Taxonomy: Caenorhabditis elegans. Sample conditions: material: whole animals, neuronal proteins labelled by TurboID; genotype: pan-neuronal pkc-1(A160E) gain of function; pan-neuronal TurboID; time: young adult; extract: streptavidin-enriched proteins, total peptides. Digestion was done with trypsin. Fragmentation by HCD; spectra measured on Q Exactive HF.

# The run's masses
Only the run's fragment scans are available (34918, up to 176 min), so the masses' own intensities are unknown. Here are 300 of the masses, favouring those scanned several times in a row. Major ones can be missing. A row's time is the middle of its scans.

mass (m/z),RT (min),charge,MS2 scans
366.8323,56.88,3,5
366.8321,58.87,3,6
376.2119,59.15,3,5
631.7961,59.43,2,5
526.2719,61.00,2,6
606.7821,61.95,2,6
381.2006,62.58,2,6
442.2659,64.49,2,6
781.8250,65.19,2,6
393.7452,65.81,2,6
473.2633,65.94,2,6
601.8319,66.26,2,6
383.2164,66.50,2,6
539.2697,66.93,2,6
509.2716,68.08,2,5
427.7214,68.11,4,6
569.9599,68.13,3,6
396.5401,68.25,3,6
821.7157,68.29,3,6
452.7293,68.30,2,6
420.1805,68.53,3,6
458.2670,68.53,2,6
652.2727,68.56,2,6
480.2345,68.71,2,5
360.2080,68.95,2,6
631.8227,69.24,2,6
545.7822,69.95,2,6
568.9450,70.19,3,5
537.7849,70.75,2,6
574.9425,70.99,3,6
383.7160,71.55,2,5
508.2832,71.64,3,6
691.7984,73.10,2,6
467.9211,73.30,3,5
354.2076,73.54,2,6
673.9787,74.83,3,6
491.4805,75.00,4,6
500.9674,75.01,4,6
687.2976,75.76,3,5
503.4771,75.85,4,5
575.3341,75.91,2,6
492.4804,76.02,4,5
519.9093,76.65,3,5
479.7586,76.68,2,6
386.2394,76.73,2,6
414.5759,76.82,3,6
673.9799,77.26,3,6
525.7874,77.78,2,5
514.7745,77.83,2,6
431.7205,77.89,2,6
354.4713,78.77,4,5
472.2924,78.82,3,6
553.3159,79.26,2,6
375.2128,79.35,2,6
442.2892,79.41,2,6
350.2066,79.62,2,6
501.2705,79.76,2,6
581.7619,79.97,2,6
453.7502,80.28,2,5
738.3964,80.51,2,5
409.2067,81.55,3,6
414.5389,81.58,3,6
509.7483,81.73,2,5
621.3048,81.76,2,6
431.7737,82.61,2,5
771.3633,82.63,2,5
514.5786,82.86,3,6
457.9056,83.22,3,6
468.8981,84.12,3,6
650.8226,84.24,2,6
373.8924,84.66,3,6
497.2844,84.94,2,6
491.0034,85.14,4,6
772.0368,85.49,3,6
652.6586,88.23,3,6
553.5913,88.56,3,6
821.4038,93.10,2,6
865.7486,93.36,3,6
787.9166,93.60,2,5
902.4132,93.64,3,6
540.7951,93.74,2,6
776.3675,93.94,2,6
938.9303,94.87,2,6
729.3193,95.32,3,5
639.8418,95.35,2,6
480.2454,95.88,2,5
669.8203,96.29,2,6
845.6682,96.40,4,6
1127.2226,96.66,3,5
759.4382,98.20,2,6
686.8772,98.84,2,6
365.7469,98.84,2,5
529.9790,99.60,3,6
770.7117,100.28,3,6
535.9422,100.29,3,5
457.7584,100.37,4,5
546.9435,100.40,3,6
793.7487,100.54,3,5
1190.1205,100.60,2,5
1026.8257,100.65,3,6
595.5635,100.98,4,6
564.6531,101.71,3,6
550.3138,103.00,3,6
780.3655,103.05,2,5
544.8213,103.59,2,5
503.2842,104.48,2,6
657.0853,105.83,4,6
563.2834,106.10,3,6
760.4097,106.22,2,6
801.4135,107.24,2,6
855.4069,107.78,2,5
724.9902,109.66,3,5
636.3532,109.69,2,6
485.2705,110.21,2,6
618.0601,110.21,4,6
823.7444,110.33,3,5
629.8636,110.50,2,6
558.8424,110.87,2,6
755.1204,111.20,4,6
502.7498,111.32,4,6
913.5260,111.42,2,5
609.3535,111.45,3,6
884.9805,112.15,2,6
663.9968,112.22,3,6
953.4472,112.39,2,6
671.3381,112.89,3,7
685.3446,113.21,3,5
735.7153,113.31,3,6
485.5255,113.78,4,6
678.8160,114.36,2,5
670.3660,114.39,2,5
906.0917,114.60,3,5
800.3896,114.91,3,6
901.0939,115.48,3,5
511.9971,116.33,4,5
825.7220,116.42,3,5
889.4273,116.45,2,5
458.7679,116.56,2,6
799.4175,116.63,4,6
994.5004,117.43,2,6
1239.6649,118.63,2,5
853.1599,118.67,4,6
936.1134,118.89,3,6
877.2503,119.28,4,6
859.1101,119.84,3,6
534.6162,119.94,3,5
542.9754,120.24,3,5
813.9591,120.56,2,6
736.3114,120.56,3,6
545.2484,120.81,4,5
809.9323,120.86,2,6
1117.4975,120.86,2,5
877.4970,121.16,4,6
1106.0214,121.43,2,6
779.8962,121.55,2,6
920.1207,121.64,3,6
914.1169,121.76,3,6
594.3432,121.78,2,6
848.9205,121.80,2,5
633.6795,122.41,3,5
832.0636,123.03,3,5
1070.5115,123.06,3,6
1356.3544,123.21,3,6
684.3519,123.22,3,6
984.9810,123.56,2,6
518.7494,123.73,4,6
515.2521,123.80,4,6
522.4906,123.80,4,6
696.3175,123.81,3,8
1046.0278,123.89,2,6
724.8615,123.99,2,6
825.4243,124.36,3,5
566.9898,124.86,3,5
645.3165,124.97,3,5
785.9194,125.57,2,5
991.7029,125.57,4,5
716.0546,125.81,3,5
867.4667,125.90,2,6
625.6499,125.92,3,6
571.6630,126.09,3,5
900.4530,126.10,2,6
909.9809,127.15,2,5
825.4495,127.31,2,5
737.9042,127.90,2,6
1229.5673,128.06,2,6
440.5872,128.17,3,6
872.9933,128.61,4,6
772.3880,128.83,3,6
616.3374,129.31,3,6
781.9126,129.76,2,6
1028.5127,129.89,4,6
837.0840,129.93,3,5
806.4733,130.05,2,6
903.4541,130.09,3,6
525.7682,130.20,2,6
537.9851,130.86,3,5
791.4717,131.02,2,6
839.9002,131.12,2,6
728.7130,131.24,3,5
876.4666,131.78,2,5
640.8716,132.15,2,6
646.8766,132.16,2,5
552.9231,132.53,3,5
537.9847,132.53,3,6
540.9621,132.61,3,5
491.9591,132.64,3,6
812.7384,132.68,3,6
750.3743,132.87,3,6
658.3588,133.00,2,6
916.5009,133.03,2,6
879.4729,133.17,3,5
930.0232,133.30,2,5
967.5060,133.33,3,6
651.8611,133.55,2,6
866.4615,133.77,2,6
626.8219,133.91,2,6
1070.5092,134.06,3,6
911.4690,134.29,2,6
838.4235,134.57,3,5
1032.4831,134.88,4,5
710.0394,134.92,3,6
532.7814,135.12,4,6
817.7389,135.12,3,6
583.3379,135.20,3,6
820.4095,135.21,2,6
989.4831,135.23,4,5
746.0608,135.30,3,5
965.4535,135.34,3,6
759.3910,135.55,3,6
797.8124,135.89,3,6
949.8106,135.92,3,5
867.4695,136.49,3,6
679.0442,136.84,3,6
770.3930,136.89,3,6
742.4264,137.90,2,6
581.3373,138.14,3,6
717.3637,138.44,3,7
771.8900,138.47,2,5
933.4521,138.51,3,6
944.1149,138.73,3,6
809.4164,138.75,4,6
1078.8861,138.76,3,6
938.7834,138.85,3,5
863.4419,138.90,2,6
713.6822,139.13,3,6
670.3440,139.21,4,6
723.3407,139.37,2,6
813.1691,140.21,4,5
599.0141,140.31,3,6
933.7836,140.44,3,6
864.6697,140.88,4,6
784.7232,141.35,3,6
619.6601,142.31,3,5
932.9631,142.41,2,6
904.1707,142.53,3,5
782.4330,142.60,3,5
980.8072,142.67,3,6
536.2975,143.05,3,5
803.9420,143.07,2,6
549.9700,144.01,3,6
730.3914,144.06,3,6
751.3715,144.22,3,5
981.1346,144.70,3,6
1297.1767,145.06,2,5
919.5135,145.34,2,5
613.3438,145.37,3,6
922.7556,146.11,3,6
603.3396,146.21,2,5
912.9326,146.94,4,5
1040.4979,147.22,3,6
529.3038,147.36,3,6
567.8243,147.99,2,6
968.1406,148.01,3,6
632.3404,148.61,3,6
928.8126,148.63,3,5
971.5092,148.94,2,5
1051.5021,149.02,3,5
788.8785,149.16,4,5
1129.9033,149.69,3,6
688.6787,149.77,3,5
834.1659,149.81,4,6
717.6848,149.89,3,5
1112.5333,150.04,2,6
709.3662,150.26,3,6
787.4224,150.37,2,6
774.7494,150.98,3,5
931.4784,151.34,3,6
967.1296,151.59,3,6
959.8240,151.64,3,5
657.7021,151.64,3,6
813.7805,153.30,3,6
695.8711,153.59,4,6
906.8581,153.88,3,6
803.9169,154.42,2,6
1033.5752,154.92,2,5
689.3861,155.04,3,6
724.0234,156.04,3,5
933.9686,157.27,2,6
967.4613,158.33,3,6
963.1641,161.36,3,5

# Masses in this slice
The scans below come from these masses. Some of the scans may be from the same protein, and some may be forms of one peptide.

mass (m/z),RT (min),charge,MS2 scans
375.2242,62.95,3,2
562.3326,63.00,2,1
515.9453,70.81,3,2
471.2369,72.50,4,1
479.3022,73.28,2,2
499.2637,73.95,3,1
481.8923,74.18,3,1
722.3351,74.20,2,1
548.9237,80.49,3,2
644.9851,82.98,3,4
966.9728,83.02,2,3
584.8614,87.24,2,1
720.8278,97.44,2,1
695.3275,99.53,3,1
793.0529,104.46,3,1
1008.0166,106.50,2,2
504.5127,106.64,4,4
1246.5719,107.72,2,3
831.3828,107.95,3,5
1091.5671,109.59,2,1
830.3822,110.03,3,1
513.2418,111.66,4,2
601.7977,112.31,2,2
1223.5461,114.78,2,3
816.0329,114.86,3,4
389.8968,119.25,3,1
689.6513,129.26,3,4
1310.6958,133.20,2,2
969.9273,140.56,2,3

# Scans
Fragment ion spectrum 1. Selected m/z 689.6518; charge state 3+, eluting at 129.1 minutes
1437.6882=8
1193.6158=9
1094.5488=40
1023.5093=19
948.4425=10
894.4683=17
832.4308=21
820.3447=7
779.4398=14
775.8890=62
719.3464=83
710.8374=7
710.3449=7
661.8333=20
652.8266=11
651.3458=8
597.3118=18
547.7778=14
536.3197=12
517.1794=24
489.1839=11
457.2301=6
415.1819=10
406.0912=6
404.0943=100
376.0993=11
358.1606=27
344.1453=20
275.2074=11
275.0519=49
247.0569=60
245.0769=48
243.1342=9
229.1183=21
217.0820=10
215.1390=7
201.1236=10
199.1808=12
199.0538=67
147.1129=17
Identified fragments:
y1 +K 147.1129
y2 +K 275.2074
y4 +NF 536.3197
y5 +D 651.3458
y6 +K 779.4398
y7 +D 894.4683
y8 +E 1023.5093
y9 +A 1094.5488
y9(2+) 547.7778
y10 +V 1193.6158
y10(2+) 597.3118
y11(2+) +E 661.8333
y12 +D 1437.6882
y12(2+) 719.3464
y13(2+) +I 775.8890
y14(2+) +L 832.4308
b2 +C[+39.9949]M 275.0519
b3 +E 404.0943
b4 +L 517.1794
y11-H2O(2+) 652.8266
y12-H2O(2+) 710.3449
y12-NH3(2+) 710.8374
a2 247.0569
a3 376.0993
a4 489.1839
internal ID-CO 201.1236
internal EL-CO 215.1390
internal DE-CO 217.0820
internal ID 229.1183
internal EL 243.1342
internal DE 245.0769
internal DEV 344.1453
internal IDE 358.1606
internal DEVA 415.1819
internal IDEV 457.2301
Candidate: C[+39.9949]MELIDEVAEDKDNFKK (confidence 75%)

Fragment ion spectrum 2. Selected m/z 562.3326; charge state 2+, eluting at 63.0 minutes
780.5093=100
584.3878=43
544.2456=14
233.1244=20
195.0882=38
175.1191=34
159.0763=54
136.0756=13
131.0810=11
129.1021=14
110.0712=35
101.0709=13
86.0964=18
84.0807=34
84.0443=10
Identified fragments:
y1 +R 175.1191
y5 584.3878
y7 +PV 780.5093
b2 +SA 159.0763
a2 131.0810
Imm-Q-NH3 84.0443
Imm-K-NH3 84.0807
Imm-L/I 86.0964
Imm-Q 101.0709
Candidate: SAGQPVPALKR (confidence 90%)

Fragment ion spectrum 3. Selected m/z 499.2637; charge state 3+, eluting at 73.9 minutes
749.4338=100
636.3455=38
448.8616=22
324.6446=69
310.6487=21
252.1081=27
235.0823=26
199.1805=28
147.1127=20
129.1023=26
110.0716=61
Identified fragments:
y5 636.3455
y6 +L 749.4338
b2 +NH 252.1081
b6(2+) 324.6446
b2-NH3 235.0823
Imm-H 110.0716
Candidate: NHTGTHVLNYALR (confidence 90%)

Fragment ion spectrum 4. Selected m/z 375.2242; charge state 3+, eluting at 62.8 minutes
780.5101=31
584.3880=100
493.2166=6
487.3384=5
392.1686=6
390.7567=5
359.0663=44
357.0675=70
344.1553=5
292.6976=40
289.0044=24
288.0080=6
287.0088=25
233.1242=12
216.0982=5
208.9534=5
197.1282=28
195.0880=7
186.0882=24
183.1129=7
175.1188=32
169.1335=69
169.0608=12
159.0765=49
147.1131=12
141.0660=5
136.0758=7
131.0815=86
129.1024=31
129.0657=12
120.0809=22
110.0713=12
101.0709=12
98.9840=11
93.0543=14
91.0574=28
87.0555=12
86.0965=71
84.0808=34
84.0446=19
Same neutral mass as scan 2, in a different charge state and at about the same time. The peaks in common include that scan's b2, y1, y5 and y7.
Identified fragments:
y1 +R 175.1188
y4 +ALK 487.3384
y5 +P 584.3880
y5(2+) 292.6976
y7 +PV 780.5101
y7(2+) 390.7567
b2 +SA 159.0765
b3 +G 216.0982
b4 +Q 344.1553
b2-H2O 141.0660
a2 131.0815
internal AG 129.0657
internal PV-CO 169.1335
internal GQ 186.0882
internal PV 197.1282
Imm-Q-NH3 84.0446
Imm-K-NH3 84.0808
Imm-L/I 86.0965
Imm-Q 101.0709
Candidate: SAGQPVPALKR (confidence 99%)

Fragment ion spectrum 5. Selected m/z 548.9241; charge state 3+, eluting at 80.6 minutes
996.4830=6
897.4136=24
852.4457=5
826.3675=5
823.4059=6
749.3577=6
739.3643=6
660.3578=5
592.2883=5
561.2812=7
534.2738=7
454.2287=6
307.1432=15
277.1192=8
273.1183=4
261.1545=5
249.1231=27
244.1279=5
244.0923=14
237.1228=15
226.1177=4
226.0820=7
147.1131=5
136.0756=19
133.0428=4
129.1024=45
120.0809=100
Identified fragments:
y1 +K 147.1131
y2 +C[+57.0215] 307.1432
y4 +NL 534.2738
y6 +YE 826.3675
y7 +A 897.4136
y8 +V 996.4830
y12(2+) 749.3577
b2 +FE 277.1192
y1-H2O 129.1024
a2 249.1231
internal EN-H2O 226.0820
internal EN 244.0923
internal DK 244.1279
Imm-F 120.0809
Imm-C(cam) 133.0428
Imm-Y 136.0756
Candidate: FEEDKVAYENLC[+57.0215]K (confidence 99%)

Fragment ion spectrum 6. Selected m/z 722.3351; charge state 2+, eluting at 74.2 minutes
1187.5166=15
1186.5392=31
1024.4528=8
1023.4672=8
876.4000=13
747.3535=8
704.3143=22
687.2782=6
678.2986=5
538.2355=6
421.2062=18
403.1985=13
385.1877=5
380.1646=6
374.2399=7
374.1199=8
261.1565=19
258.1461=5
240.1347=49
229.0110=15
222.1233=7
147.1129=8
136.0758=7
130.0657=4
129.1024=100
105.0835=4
Identified fragments:
y1 +K 147.1129
y2 +N 261.1565
y3 +L 374.2399
y6 +DEE 747.3535
y7 +E 876.4000
y8 +F 1023.4672
y9 +Y 1186.5392
b2 +EK 258.1461
b3 +Y 421.2062
y1-H2O 129.1024
b2-H2O 240.1347
b3-H2O 403.1985
internal EDE 374.1199
Imm-Y 136.0758
Candidate: EKYFEDEELNK (confidence 99%)

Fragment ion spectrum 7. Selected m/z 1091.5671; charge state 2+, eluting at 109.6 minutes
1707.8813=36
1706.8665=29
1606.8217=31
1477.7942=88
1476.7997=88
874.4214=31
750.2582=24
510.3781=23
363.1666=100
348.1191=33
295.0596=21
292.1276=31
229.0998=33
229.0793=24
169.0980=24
Identified fragments:
y13 1476.7997
y15 +TE 1706.8665
b2 +YQ 292.1276
b3 +A 363.1666
y13 13C 1477.7942
y15 13C 1707.8813
Candidate: YQALTEPSELDTGKELFIK (confidence 60%)

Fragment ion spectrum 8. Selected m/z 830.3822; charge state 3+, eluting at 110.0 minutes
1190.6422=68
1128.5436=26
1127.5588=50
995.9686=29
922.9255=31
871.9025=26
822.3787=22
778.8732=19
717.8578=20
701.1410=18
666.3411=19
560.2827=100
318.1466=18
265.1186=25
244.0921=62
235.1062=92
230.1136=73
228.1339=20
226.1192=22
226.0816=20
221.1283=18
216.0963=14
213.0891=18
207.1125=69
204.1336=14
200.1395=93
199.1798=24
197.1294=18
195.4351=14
Identified fragments:
y2 +GK 204.1336
y5 +PC[+57.0215]V 560.2827
y9 1127.5588
y14(2+) 778.8732
y16(2+) +GE 871.9025
y18(2+) +FT 995.9686
b2 +YA 235.1062
a2 207.1125
internal GEG-H2O 226.0816
internal GEG 244.0921
Candidate: YAYTFTGEGSDAVYKFEPC[+57.0215]VGK (confidence 90%)

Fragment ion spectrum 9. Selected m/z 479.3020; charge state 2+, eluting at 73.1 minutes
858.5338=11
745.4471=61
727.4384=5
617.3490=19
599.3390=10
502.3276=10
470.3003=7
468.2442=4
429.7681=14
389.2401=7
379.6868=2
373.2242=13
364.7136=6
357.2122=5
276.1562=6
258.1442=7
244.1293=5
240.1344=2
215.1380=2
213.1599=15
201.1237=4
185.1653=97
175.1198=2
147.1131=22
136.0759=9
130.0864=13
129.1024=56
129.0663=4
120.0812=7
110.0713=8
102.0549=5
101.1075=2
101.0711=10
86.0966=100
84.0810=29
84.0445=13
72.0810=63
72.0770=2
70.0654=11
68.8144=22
Identified fragments:
y1 +K 147.1131
y2 +E 276.1562
y3 +L 389.2401
y4 +I 502.3276
y5 +D 617.3490
y6 +K 745.4471
y6(2+) 373.2242
y7 +I 858.5338
y7(2+) 429.7681
b2 +VI 213.1599
y1-H2O 129.1024
y1-NH3 130.0864
y2-H2O 258.1442
y5-H2O 599.3390
y6-H2O 727.4384
y6-NH3(2+) 364.7136
a2 185.1653
parent-H2O(2+) 470.3003
internal KD 244.1293
internal IKD 357.2122
Imm-V 72.0810
Imm-E-H2O 84.0445
Imm-K-NH3 84.0810
Imm-L/I 86.0966
Imm-K 101.1075
Imm-E 102.0549
Candidate: VIKDILEK (confidence 99%)

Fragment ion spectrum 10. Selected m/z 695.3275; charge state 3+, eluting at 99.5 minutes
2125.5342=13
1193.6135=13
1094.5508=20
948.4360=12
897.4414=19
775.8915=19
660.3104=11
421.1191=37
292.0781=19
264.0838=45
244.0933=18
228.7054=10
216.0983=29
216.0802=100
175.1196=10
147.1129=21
Identified fragments:
y1 +K 147.1129
y9 1094.5508
y10 +V 1193.6135
y13(2+) +IDE 775.8915
b2 +C[+57.0215]M 292.0781
b3 +E 421.1191
a2 264.0838
Candidate: C[+57.0215]MELIDEVAEDKDNFKK (confidence 90%)

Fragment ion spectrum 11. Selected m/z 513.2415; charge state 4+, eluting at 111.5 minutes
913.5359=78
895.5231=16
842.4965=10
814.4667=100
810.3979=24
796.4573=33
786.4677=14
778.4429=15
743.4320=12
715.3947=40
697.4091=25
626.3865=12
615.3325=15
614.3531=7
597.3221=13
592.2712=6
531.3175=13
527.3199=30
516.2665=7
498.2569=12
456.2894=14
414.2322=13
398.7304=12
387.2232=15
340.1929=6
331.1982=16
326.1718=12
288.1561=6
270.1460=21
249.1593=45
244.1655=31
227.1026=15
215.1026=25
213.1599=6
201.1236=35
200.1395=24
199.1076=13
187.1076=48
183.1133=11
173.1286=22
Identified fragments: none
Candidate: unassigned

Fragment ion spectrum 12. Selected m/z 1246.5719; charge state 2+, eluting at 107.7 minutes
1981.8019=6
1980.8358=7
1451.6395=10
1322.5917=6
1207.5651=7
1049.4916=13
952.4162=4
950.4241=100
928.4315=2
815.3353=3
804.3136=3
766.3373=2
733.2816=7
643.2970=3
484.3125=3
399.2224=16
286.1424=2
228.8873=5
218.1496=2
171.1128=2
Identified fragments:
y2 +AK 218.1496
y7 766.3373
y9 +PS 950.4241
y10 +V 1049.4916
y12 +SA 1207.5651
y13 +D 1322.5917
y14 +E 1451.6395
y19 1980.8358
b2 +LG 171.1128
b4 +LD 399.2224
b9 928.4315
internal GLD 286.1424
Candidate: LGLDIGDDEIEDSAVPSSC[+57.0215]TAEAK (confidence 90%)

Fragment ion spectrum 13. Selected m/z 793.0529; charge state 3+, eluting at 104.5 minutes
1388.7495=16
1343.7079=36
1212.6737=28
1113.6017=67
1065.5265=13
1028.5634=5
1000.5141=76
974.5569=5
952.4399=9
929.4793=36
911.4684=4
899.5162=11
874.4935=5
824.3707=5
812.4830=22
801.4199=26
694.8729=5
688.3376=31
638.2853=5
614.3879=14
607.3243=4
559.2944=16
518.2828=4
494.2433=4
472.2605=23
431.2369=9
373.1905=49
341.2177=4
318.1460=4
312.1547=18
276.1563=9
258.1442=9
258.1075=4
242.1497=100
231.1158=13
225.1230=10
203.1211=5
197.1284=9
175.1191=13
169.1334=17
Identified fragments:
y6 614.3879
y8 +PT 812.4830
y9 +S 899.5162
y10 +E 1028.5634
b6 638.2853
b7 +W 824.3707
Candidate: AHAEQTWYSFQESPTPSAIVK (confidence 90%)
Probably mixed in: LQMVIAQLEQQQR [z=2] - y1 175.1191, b2 242.1497, b3 373.1905, y3 431.2369, b4 472.2605, y4 559.2944, y5 688.3376, y6 801.4199, y7 929.4793, y8 1000.5141, y9 1113.6017, y10 1212.6737, y11 1343.7079

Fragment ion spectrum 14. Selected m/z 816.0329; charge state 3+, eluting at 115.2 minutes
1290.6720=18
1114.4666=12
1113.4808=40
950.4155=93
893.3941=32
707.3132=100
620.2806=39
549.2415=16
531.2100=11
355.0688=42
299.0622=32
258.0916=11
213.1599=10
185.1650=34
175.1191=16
Identified fragments:
y1 +R 175.1191
y4 +NME 549.2415
y5 +A 620.2806
y6 +S 707.3132
y7 +W 893.3941
y8 +G 950.4155
y9 +Y 1113.4808
b2 +LV 213.1599
a2 185.1650
internal PC[+57.0215] 258.0916
Candidate: LVSSPC[+57.0215]C[+57.0215]IVTSEYGWSANMER (confidence 90%)

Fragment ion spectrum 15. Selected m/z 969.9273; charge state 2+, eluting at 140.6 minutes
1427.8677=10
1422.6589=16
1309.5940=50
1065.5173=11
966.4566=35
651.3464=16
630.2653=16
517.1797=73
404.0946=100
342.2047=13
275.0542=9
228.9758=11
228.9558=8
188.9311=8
Identified fragments:
y5 651.3464
y8 +AED 966.4566
y9 +V 1065.5173
y11 +DE 1309.5940
b2 +C[+39.9949]M 275.0542
b3 +E 404.0946
b4 +L 517.1797
b5 +I 630.2653
internal LID 342.2047
Candidate: C[+39.9949]MELIDEVAEDKDNFK (confidence 40%)

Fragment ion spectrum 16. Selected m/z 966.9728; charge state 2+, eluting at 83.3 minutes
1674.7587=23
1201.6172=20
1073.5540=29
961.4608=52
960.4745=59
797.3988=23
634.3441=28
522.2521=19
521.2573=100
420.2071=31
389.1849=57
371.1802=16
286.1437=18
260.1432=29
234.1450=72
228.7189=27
Identified fragments:
y2 +SK 234.1450
y4 +GE 420.2071
y5 +T 521.2573
y6 +I 634.3441
y7 +Y 797.3988
y8 +Y 960.4745
y9 +I 1073.5540
y10 +Q 1201.6172
b2 +MK 260.1432
b3 +E 389.1849
b3-H2O 371.1802
Candidate: MKENQTQIYYITGESK (confidence 99%)

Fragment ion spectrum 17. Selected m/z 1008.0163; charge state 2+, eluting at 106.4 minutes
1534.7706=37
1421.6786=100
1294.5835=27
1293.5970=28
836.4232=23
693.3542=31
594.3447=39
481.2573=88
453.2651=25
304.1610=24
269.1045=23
Identified fragments:
y2 +ER 304.1610
y5 +FLE 693.3542
y10 1293.5970
y11 +K 1421.6786
y12 +I 1534.7706
y13(2+) +H 836.4232
b4 481.2573
b5 +I 594.3447
a4 453.2651
internal MH 269.1045
Candidate: IVMHIKEDQIDFLEER (confidence 90%)

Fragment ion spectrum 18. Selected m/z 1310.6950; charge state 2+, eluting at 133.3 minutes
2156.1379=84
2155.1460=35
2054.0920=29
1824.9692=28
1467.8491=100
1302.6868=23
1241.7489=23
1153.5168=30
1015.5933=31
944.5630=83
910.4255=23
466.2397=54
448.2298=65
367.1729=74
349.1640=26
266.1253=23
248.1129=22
Identified fragments:
y8 944.5630
y9 +A 1015.5933
y11 +LL 1241.7489
y13 +PE 1467.8491
y16 +NNE 1824.9692
y18 +TQ 2054.0920
y19 +T 2155.1460
b3 +GAH 266.1253
b4 +T 367.1729
b5 +V 466.2397
b9 910.4255
b11 +NE 1153.5168
b3-H2O 248.1129
b4-H2O 349.1640
b5-H2O 448.2298
y19 13C 2156.1379
Candidate: GAHTVTTQNNEPELLAPLRFEIVA (confidence 90%)

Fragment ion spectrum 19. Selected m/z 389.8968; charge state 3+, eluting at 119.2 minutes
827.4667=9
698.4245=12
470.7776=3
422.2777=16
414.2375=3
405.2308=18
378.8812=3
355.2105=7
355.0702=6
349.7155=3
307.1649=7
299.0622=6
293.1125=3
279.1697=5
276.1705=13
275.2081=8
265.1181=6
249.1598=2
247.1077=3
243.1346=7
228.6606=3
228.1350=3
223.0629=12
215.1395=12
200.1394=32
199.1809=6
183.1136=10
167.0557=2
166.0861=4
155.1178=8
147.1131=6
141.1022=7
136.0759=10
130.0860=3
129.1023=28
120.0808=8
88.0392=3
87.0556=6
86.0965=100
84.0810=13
Identified fragments:
y1 +K 147.1131
y2 +K 275.2081
y3 +F 422.2777
y5 +YI 698.4245
y5(2+) 349.7155
y6 +E 827.4667
y6(2+) 414.2375
y7(2+) +I 470.7776
b2 +NL 228.1350
y1-H2O 129.1023
y1-NH3 130.0860
y6-H2O(2+) 405.2308
a1 87.0556
a2 200.1394
internal IE-CO 215.1395
internal IE 243.1346
internal EY-CO 265.1181
internal FK 276.1705
internal EY 293.1125
Imm-K-NH3 84.0810
Imm-L/I 86.0965
Imm-F 120.0808
Imm-Y 136.0759
Candidate: NLIEYIFKK (confidence 99%)

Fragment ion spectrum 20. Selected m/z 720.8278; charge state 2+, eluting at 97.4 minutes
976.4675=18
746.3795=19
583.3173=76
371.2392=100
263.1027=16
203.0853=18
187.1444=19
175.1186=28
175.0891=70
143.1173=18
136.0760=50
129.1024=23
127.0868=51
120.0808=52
Identified fragments:
y1 +R 175.1186
y3 +PV 371.2392
y5 +PD 583.3173
y6 +Y 746.3795
y8 +ET 976.4675
b2 +AM 203.0853
a2 175.0891
internal FD 263.1027
Imm-F 120.0808
Imm-Y 136.0760
Candidate: AMFDETYPDPVR (confidence 99%)

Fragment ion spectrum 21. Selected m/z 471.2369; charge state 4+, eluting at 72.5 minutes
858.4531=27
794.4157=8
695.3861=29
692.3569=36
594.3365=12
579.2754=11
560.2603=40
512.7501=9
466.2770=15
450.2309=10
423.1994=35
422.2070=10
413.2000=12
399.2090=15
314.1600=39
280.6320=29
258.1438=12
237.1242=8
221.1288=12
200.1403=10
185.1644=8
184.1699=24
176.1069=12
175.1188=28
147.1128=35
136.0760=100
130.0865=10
Identified fragments:
y1 +R 175.1188
y3 +YK 466.2770
y4 +Q 594.3365
y5 +T 695.3861
y6 +Y 858.4531
b4 423.1994
b5 +H 560.2603
b5(2+) 280.6320
b9(2+) 512.7501
b8-H2O(2+) 422.2070
Imm-Y 136.0760
Candidate: HGVEHLSTYYTQYKR (confidence 99%)

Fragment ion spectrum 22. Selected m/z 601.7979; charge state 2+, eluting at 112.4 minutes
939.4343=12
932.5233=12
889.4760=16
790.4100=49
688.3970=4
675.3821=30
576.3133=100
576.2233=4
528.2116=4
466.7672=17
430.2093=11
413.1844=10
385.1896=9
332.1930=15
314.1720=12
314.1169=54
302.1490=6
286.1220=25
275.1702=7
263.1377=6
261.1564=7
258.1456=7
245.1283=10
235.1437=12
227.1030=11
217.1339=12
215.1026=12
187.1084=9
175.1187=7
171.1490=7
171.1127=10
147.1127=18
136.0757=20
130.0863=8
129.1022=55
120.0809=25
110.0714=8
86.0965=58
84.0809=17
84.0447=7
Identified fragments: none
Candidate: unidentified

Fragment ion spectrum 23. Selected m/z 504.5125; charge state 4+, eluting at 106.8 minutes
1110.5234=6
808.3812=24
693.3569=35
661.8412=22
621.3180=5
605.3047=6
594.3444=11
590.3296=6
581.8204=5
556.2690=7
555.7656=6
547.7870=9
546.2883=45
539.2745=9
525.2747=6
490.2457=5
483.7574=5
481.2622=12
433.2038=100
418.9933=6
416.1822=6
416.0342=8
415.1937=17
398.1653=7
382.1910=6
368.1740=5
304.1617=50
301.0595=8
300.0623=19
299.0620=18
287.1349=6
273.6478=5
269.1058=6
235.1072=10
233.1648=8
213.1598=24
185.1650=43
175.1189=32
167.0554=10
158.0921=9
The same neutral mass as scan 17, at another charge and at about the same time. Recurring here: that scan's b4, b5, y2 and y5.
Identified fragments:
y1 +R 175.1189
y2 +E 304.1617
y3 +E 433.2038
y4 +L 546.2883
y4(2+) 273.6478
y5 +F 693.3569
y6 +D 808.3812
b2 +IV 213.1598
b4 +MH 481.2622
b5 +I 594.3444
b8(2+) +KED 483.7574
b9(2+) +Q 547.7870
b11(2+) +ID 661.8412
y1-NH3 158.0921
y2-NH3 287.1349
y3-H2O 415.1937
y3-NH3 416.1822
b9-NH3(2+) 539.2745
a2 185.1650
internal MH 269.1058
internal VMH 368.1740
internal MHI 382.1910
Candidate: IVMHIKEDQIDFLEER (confidence 99%)

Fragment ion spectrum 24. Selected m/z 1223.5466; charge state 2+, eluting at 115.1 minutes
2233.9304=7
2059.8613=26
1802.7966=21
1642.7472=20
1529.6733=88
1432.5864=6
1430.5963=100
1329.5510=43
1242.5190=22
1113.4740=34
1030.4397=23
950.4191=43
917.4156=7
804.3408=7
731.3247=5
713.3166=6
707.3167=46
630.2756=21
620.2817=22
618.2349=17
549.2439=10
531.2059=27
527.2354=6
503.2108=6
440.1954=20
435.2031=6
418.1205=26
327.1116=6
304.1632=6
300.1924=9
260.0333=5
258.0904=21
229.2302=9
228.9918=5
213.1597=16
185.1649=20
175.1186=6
The same neutral mass as scan 14, at another charge and at about the same time. Shared peaks include that scan's b2, y1, y4, y5, y6, y8 and y9.
Identified fragments:
y1 +R 175.1186
y2 +E 304.1632
y3 +M 435.2031
y4 +N 549.2439
y5 +A 620.2817
y6 +S 707.3167
y8 +GW 950.4191
y9 +Y 1113.4740
y10 +E 1242.5190
y11 +S 1329.5510
y12 +T 1430.5963
y13 +V 1529.6733
y14 +I 1642.7472
y15 +C[+57.0215] 1802.7966
y17 +PC[+57.0215] 2059.8613
y17(2+) 1030.4397
y19 +SS 2233.9304
b2 +LV 213.1597
b3 +S 300.1924
b7 804.3408
b8 +I 917.4156
a2 185.1649
internal PC[+57.0215] 258.0904
internal PC[+57.0215]C[+57.0215] 418.1205
internal PC[+57.0215]C[+57.0215]I 531.2059
internal PC[+57.0215]C[+57.0215]IV 630.2756
internal PC[+57.0215]C[+57.0215]IVT 731.3247
Candidate: LVSSPC[+57.0215]C[+57.0215]IVTSEYGWSANMER (confidence 99%)

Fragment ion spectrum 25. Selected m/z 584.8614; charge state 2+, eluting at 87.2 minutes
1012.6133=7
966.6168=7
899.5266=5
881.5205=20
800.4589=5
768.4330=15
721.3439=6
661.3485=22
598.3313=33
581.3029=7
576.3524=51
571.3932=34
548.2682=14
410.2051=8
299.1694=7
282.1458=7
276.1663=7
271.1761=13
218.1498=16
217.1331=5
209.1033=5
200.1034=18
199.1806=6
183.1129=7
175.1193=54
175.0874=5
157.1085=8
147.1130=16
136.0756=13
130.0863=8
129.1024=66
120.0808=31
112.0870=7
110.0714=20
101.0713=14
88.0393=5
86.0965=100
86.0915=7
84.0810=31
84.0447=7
Identified fragments:
y1 +R 175.1193
y5 571.3932
y7 +ND 800.4589
y8 +V 899.5266
y9 +L 1012.6133
b5 598.3313
b7 +GL 768.4330
b8 +I 881.5205
y1-H2O 157.1085
y2-NH3 271.1761
b5-NH3 581.3029
parent-NH3(2+) 576.3524
Imm-L/I 86.0965
Imm-D 88.0393
Imm-R-NH3 112.0870
Candidate: RLVNDGLIIR (confidence 99%)

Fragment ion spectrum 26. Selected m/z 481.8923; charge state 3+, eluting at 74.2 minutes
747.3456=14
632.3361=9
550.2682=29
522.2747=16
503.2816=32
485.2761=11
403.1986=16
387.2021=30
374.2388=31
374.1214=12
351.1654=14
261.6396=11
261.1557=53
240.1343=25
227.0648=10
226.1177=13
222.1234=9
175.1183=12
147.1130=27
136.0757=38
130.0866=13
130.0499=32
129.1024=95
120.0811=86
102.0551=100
Same neutral mass as scan 6, in a different charge state and at about the same time. Recurring here: scan 6's y1, y2, y3 and y6.
Identified fragments:
y1 +K 147.1130
y2 +N 261.1557
y3 +L 374.2388
y4 +E 503.2816
y6 +DE 747.3456
y1-H2O 129.1024
y1-NH3 130.0866
y4-H2O 485.2761
b2-H2O 240.1343
b3-H2O 403.1986
b4-H2O 550.2682
a1 102.0551
internal EDE 374.1214
Imm-F 120.0811
Imm-Y 136.0757
Candidate: EKYFEDEELNK (confidence 99%)

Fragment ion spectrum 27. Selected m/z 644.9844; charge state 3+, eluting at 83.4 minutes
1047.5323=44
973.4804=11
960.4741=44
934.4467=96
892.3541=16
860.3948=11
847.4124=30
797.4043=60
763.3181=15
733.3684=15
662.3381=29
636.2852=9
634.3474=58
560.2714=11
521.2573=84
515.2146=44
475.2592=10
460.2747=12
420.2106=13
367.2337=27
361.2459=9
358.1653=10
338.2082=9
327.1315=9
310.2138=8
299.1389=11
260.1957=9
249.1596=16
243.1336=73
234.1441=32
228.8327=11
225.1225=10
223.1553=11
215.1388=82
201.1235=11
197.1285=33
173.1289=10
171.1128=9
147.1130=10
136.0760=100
Same neutral mass as scan 16, in a different charge state and at about the same time. Shared peaks include scan 16's y2, y4, y5, y6, y7 and y8.
Identified fragments:
y1 +K 147.1130
y2 +S 234.1441
y4 +GE 420.2106
y5 +T 521.2573
y6 +I 634.3474
y7 +Y 797.4043
y8 +Y 960.4741
b7 860.3948
b8 +I 973.4804
Imm-Y 136.0760
Candidate: MKENQTQIYYITGESK (confidence 99%)

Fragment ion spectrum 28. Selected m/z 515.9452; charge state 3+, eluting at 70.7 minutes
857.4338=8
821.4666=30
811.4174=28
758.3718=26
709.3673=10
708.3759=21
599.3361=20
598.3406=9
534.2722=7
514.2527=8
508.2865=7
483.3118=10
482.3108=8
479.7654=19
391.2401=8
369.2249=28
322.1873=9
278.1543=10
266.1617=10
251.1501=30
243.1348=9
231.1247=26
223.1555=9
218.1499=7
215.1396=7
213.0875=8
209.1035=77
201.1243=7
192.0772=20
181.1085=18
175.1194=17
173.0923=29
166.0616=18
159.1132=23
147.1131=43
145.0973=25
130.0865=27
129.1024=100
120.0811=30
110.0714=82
Identified fragments:
y1 +K 147.1131
y2 +M 278.1543
y3 +I 391.2401
y5 +HA 599.3361
y7 +PD 811.4174
y12(2+) 709.3673
b2 +KH 266.1617
b4 +LE 508.2865
y1-H2O 129.1024
y1-NH3 130.0865
b9-NH3(2+) 534.2722
internal HAI 322.1873
Imm-H 110.0714
Candidate: KHLEINPDHAIMK (confidence 99%)

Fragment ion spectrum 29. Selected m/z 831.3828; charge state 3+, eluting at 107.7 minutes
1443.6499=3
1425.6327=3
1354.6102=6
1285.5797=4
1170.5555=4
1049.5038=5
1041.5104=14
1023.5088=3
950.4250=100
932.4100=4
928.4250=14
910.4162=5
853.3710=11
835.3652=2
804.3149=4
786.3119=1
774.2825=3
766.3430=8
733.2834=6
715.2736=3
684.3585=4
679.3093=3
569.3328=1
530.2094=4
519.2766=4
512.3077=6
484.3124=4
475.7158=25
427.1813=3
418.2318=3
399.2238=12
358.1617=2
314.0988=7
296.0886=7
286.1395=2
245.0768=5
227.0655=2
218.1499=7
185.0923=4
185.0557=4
Same neutral mass as scan 12, at another charge and at about the same time. Shared peaks include that scan's b4, b9, y2, y7 and y9.
Identified fragments:
y2 +AK 218.1499
y4 +AE 418.2318
y5 +T 519.2766
y6 +C[+57.0215] 679.3093
y7 +S 766.3430
y8 +S 853.3710
y9 +P 950.4250
y9(2+) 475.7158
b4 399.2238
b5 +I 512.3077
b6 +G 569.3328
b7 +D 684.3585
b9 +DE 928.4250
b10 +I 1041.5104
b11 +E 1170.5555
b12 +D 1285.5797
b14 +SA 1443.6499
y8-H2O 835.3652
y9-H2O 932.4100
b9-H2O 910.4162
b10-H2O 1023.5088
b13-H2O 1354.6102
b14-H2O 1425.6327
a5 484.3124
internal PS 185.0923
internal DE-H2O 227.0655
internal DE 245.0768
internal GLD 286.1395
internal DEI 358.1617
Candidate: LGLDIGDDEIEDSAVPSSC[+57.0215]TAEAK (confidence 99%)

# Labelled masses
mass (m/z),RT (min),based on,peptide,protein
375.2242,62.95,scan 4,SAGQPVPALKR,rpl-21
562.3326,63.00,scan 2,SAGQPVPALKR,rpl-21
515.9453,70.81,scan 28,KHLEINPDHAIMK,hsp-90
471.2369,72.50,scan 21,HGVEHLSTYYTQYKR,rpl-21
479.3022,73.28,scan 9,VIKDILEK,hsp-90
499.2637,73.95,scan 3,NHTGTHVLNYALR,aars-2
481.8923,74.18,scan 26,EKYFEDEELNK,hsp-90
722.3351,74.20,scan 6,EKYFEDEELNK,hsp-90
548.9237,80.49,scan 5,FEEDKVAYENLC[+57.0215]K,hsp-90
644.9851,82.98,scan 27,MKENQTQIYYITGESK,hsp-90
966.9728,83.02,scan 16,MKENQTQIYYITGESK,hsp-90
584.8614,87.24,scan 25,RLVNDGLIIR,rpl-19
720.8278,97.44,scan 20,AMFDETYPDPVR,aars-2
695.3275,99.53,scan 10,C[+57.0215]MELIDEVAEDKDNFKK,hsp-90
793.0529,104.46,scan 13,AHAEQTWYSFQESPTPSAIVK,moma-1
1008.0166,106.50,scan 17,IVMHIKEDQIDFLEER,hsp-90
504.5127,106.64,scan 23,IVMHIKEDQIDFLEER,hsp-90
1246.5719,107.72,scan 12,LGLDIGDDEIEDSAVPSSC[+57.0215]TAEAK,hsp-90
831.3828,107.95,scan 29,LGLDIGDDEIEDSAVPSSC[+57.0215]TAEAK,hsp-90
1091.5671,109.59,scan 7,YQALTEPSELDTGKELFIK (uncertain),"hsp-90, if the peptide is right"
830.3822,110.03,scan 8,YAYTFTGEGSDAVYKFEPC[+57.0215]VGK,aars-2
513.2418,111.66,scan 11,unknown,-
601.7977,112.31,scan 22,unknown,-
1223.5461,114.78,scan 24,LVSSPC[+57.0215]C[+57.0215]IVTSEYGWSANMER,hsp-90
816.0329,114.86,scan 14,LVSSPC[+57.0215]C[+57.0215]IVTSEYGWSANMER,hsp-90
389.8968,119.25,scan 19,NLIEYIFKK,rpl-19
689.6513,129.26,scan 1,C[+39.9949]MELIDEVAEDKDNFKK (uncertain),"hsp-90, if the peptide is right"
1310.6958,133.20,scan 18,GAHTVTTQNNEPELLAPLRFEIVA,rpl-21
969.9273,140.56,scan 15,C[+39.9949]MELIDEVAEDKDNFK (only a guess),"hsp-90, if the peptide is right"

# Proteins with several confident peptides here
- Scans 2, 4, 18 and 21: 3 peptides of Large ribosomal subunit protein eL21 (rpl-21, P34334). These scans cover residues 22-36, 121-131 and 138-161 of its 161 residues.
- Scans 3, 8 and 20: 3 peptides of Alanine--tRNA ligase, cytoplasmic (aars-2, O01541). These scans cover residues 488-509, 605-617 and 685-696 of its 968 residues.
- Scans 5, 6, 9, 10, 12, 14, 16, 17, 23, 24, 26, 27, 28 and 29: 9 peptides of Heat shock protein 90 (hsp-90, Q18688). These scans cover residues 174-189, 253-263, 391-407, 454-469, 531-551, 562-582, 602-614 and 664-687 of its 702 residues. Scans 1, 7 and 15 may belong here too.
- Scans 19 and 25: 2 peptides of Large ribosomal subunit protein eL19 (rpl-19, O02639). These scans cover residues 43-52 and 137-145 of its 198 residues.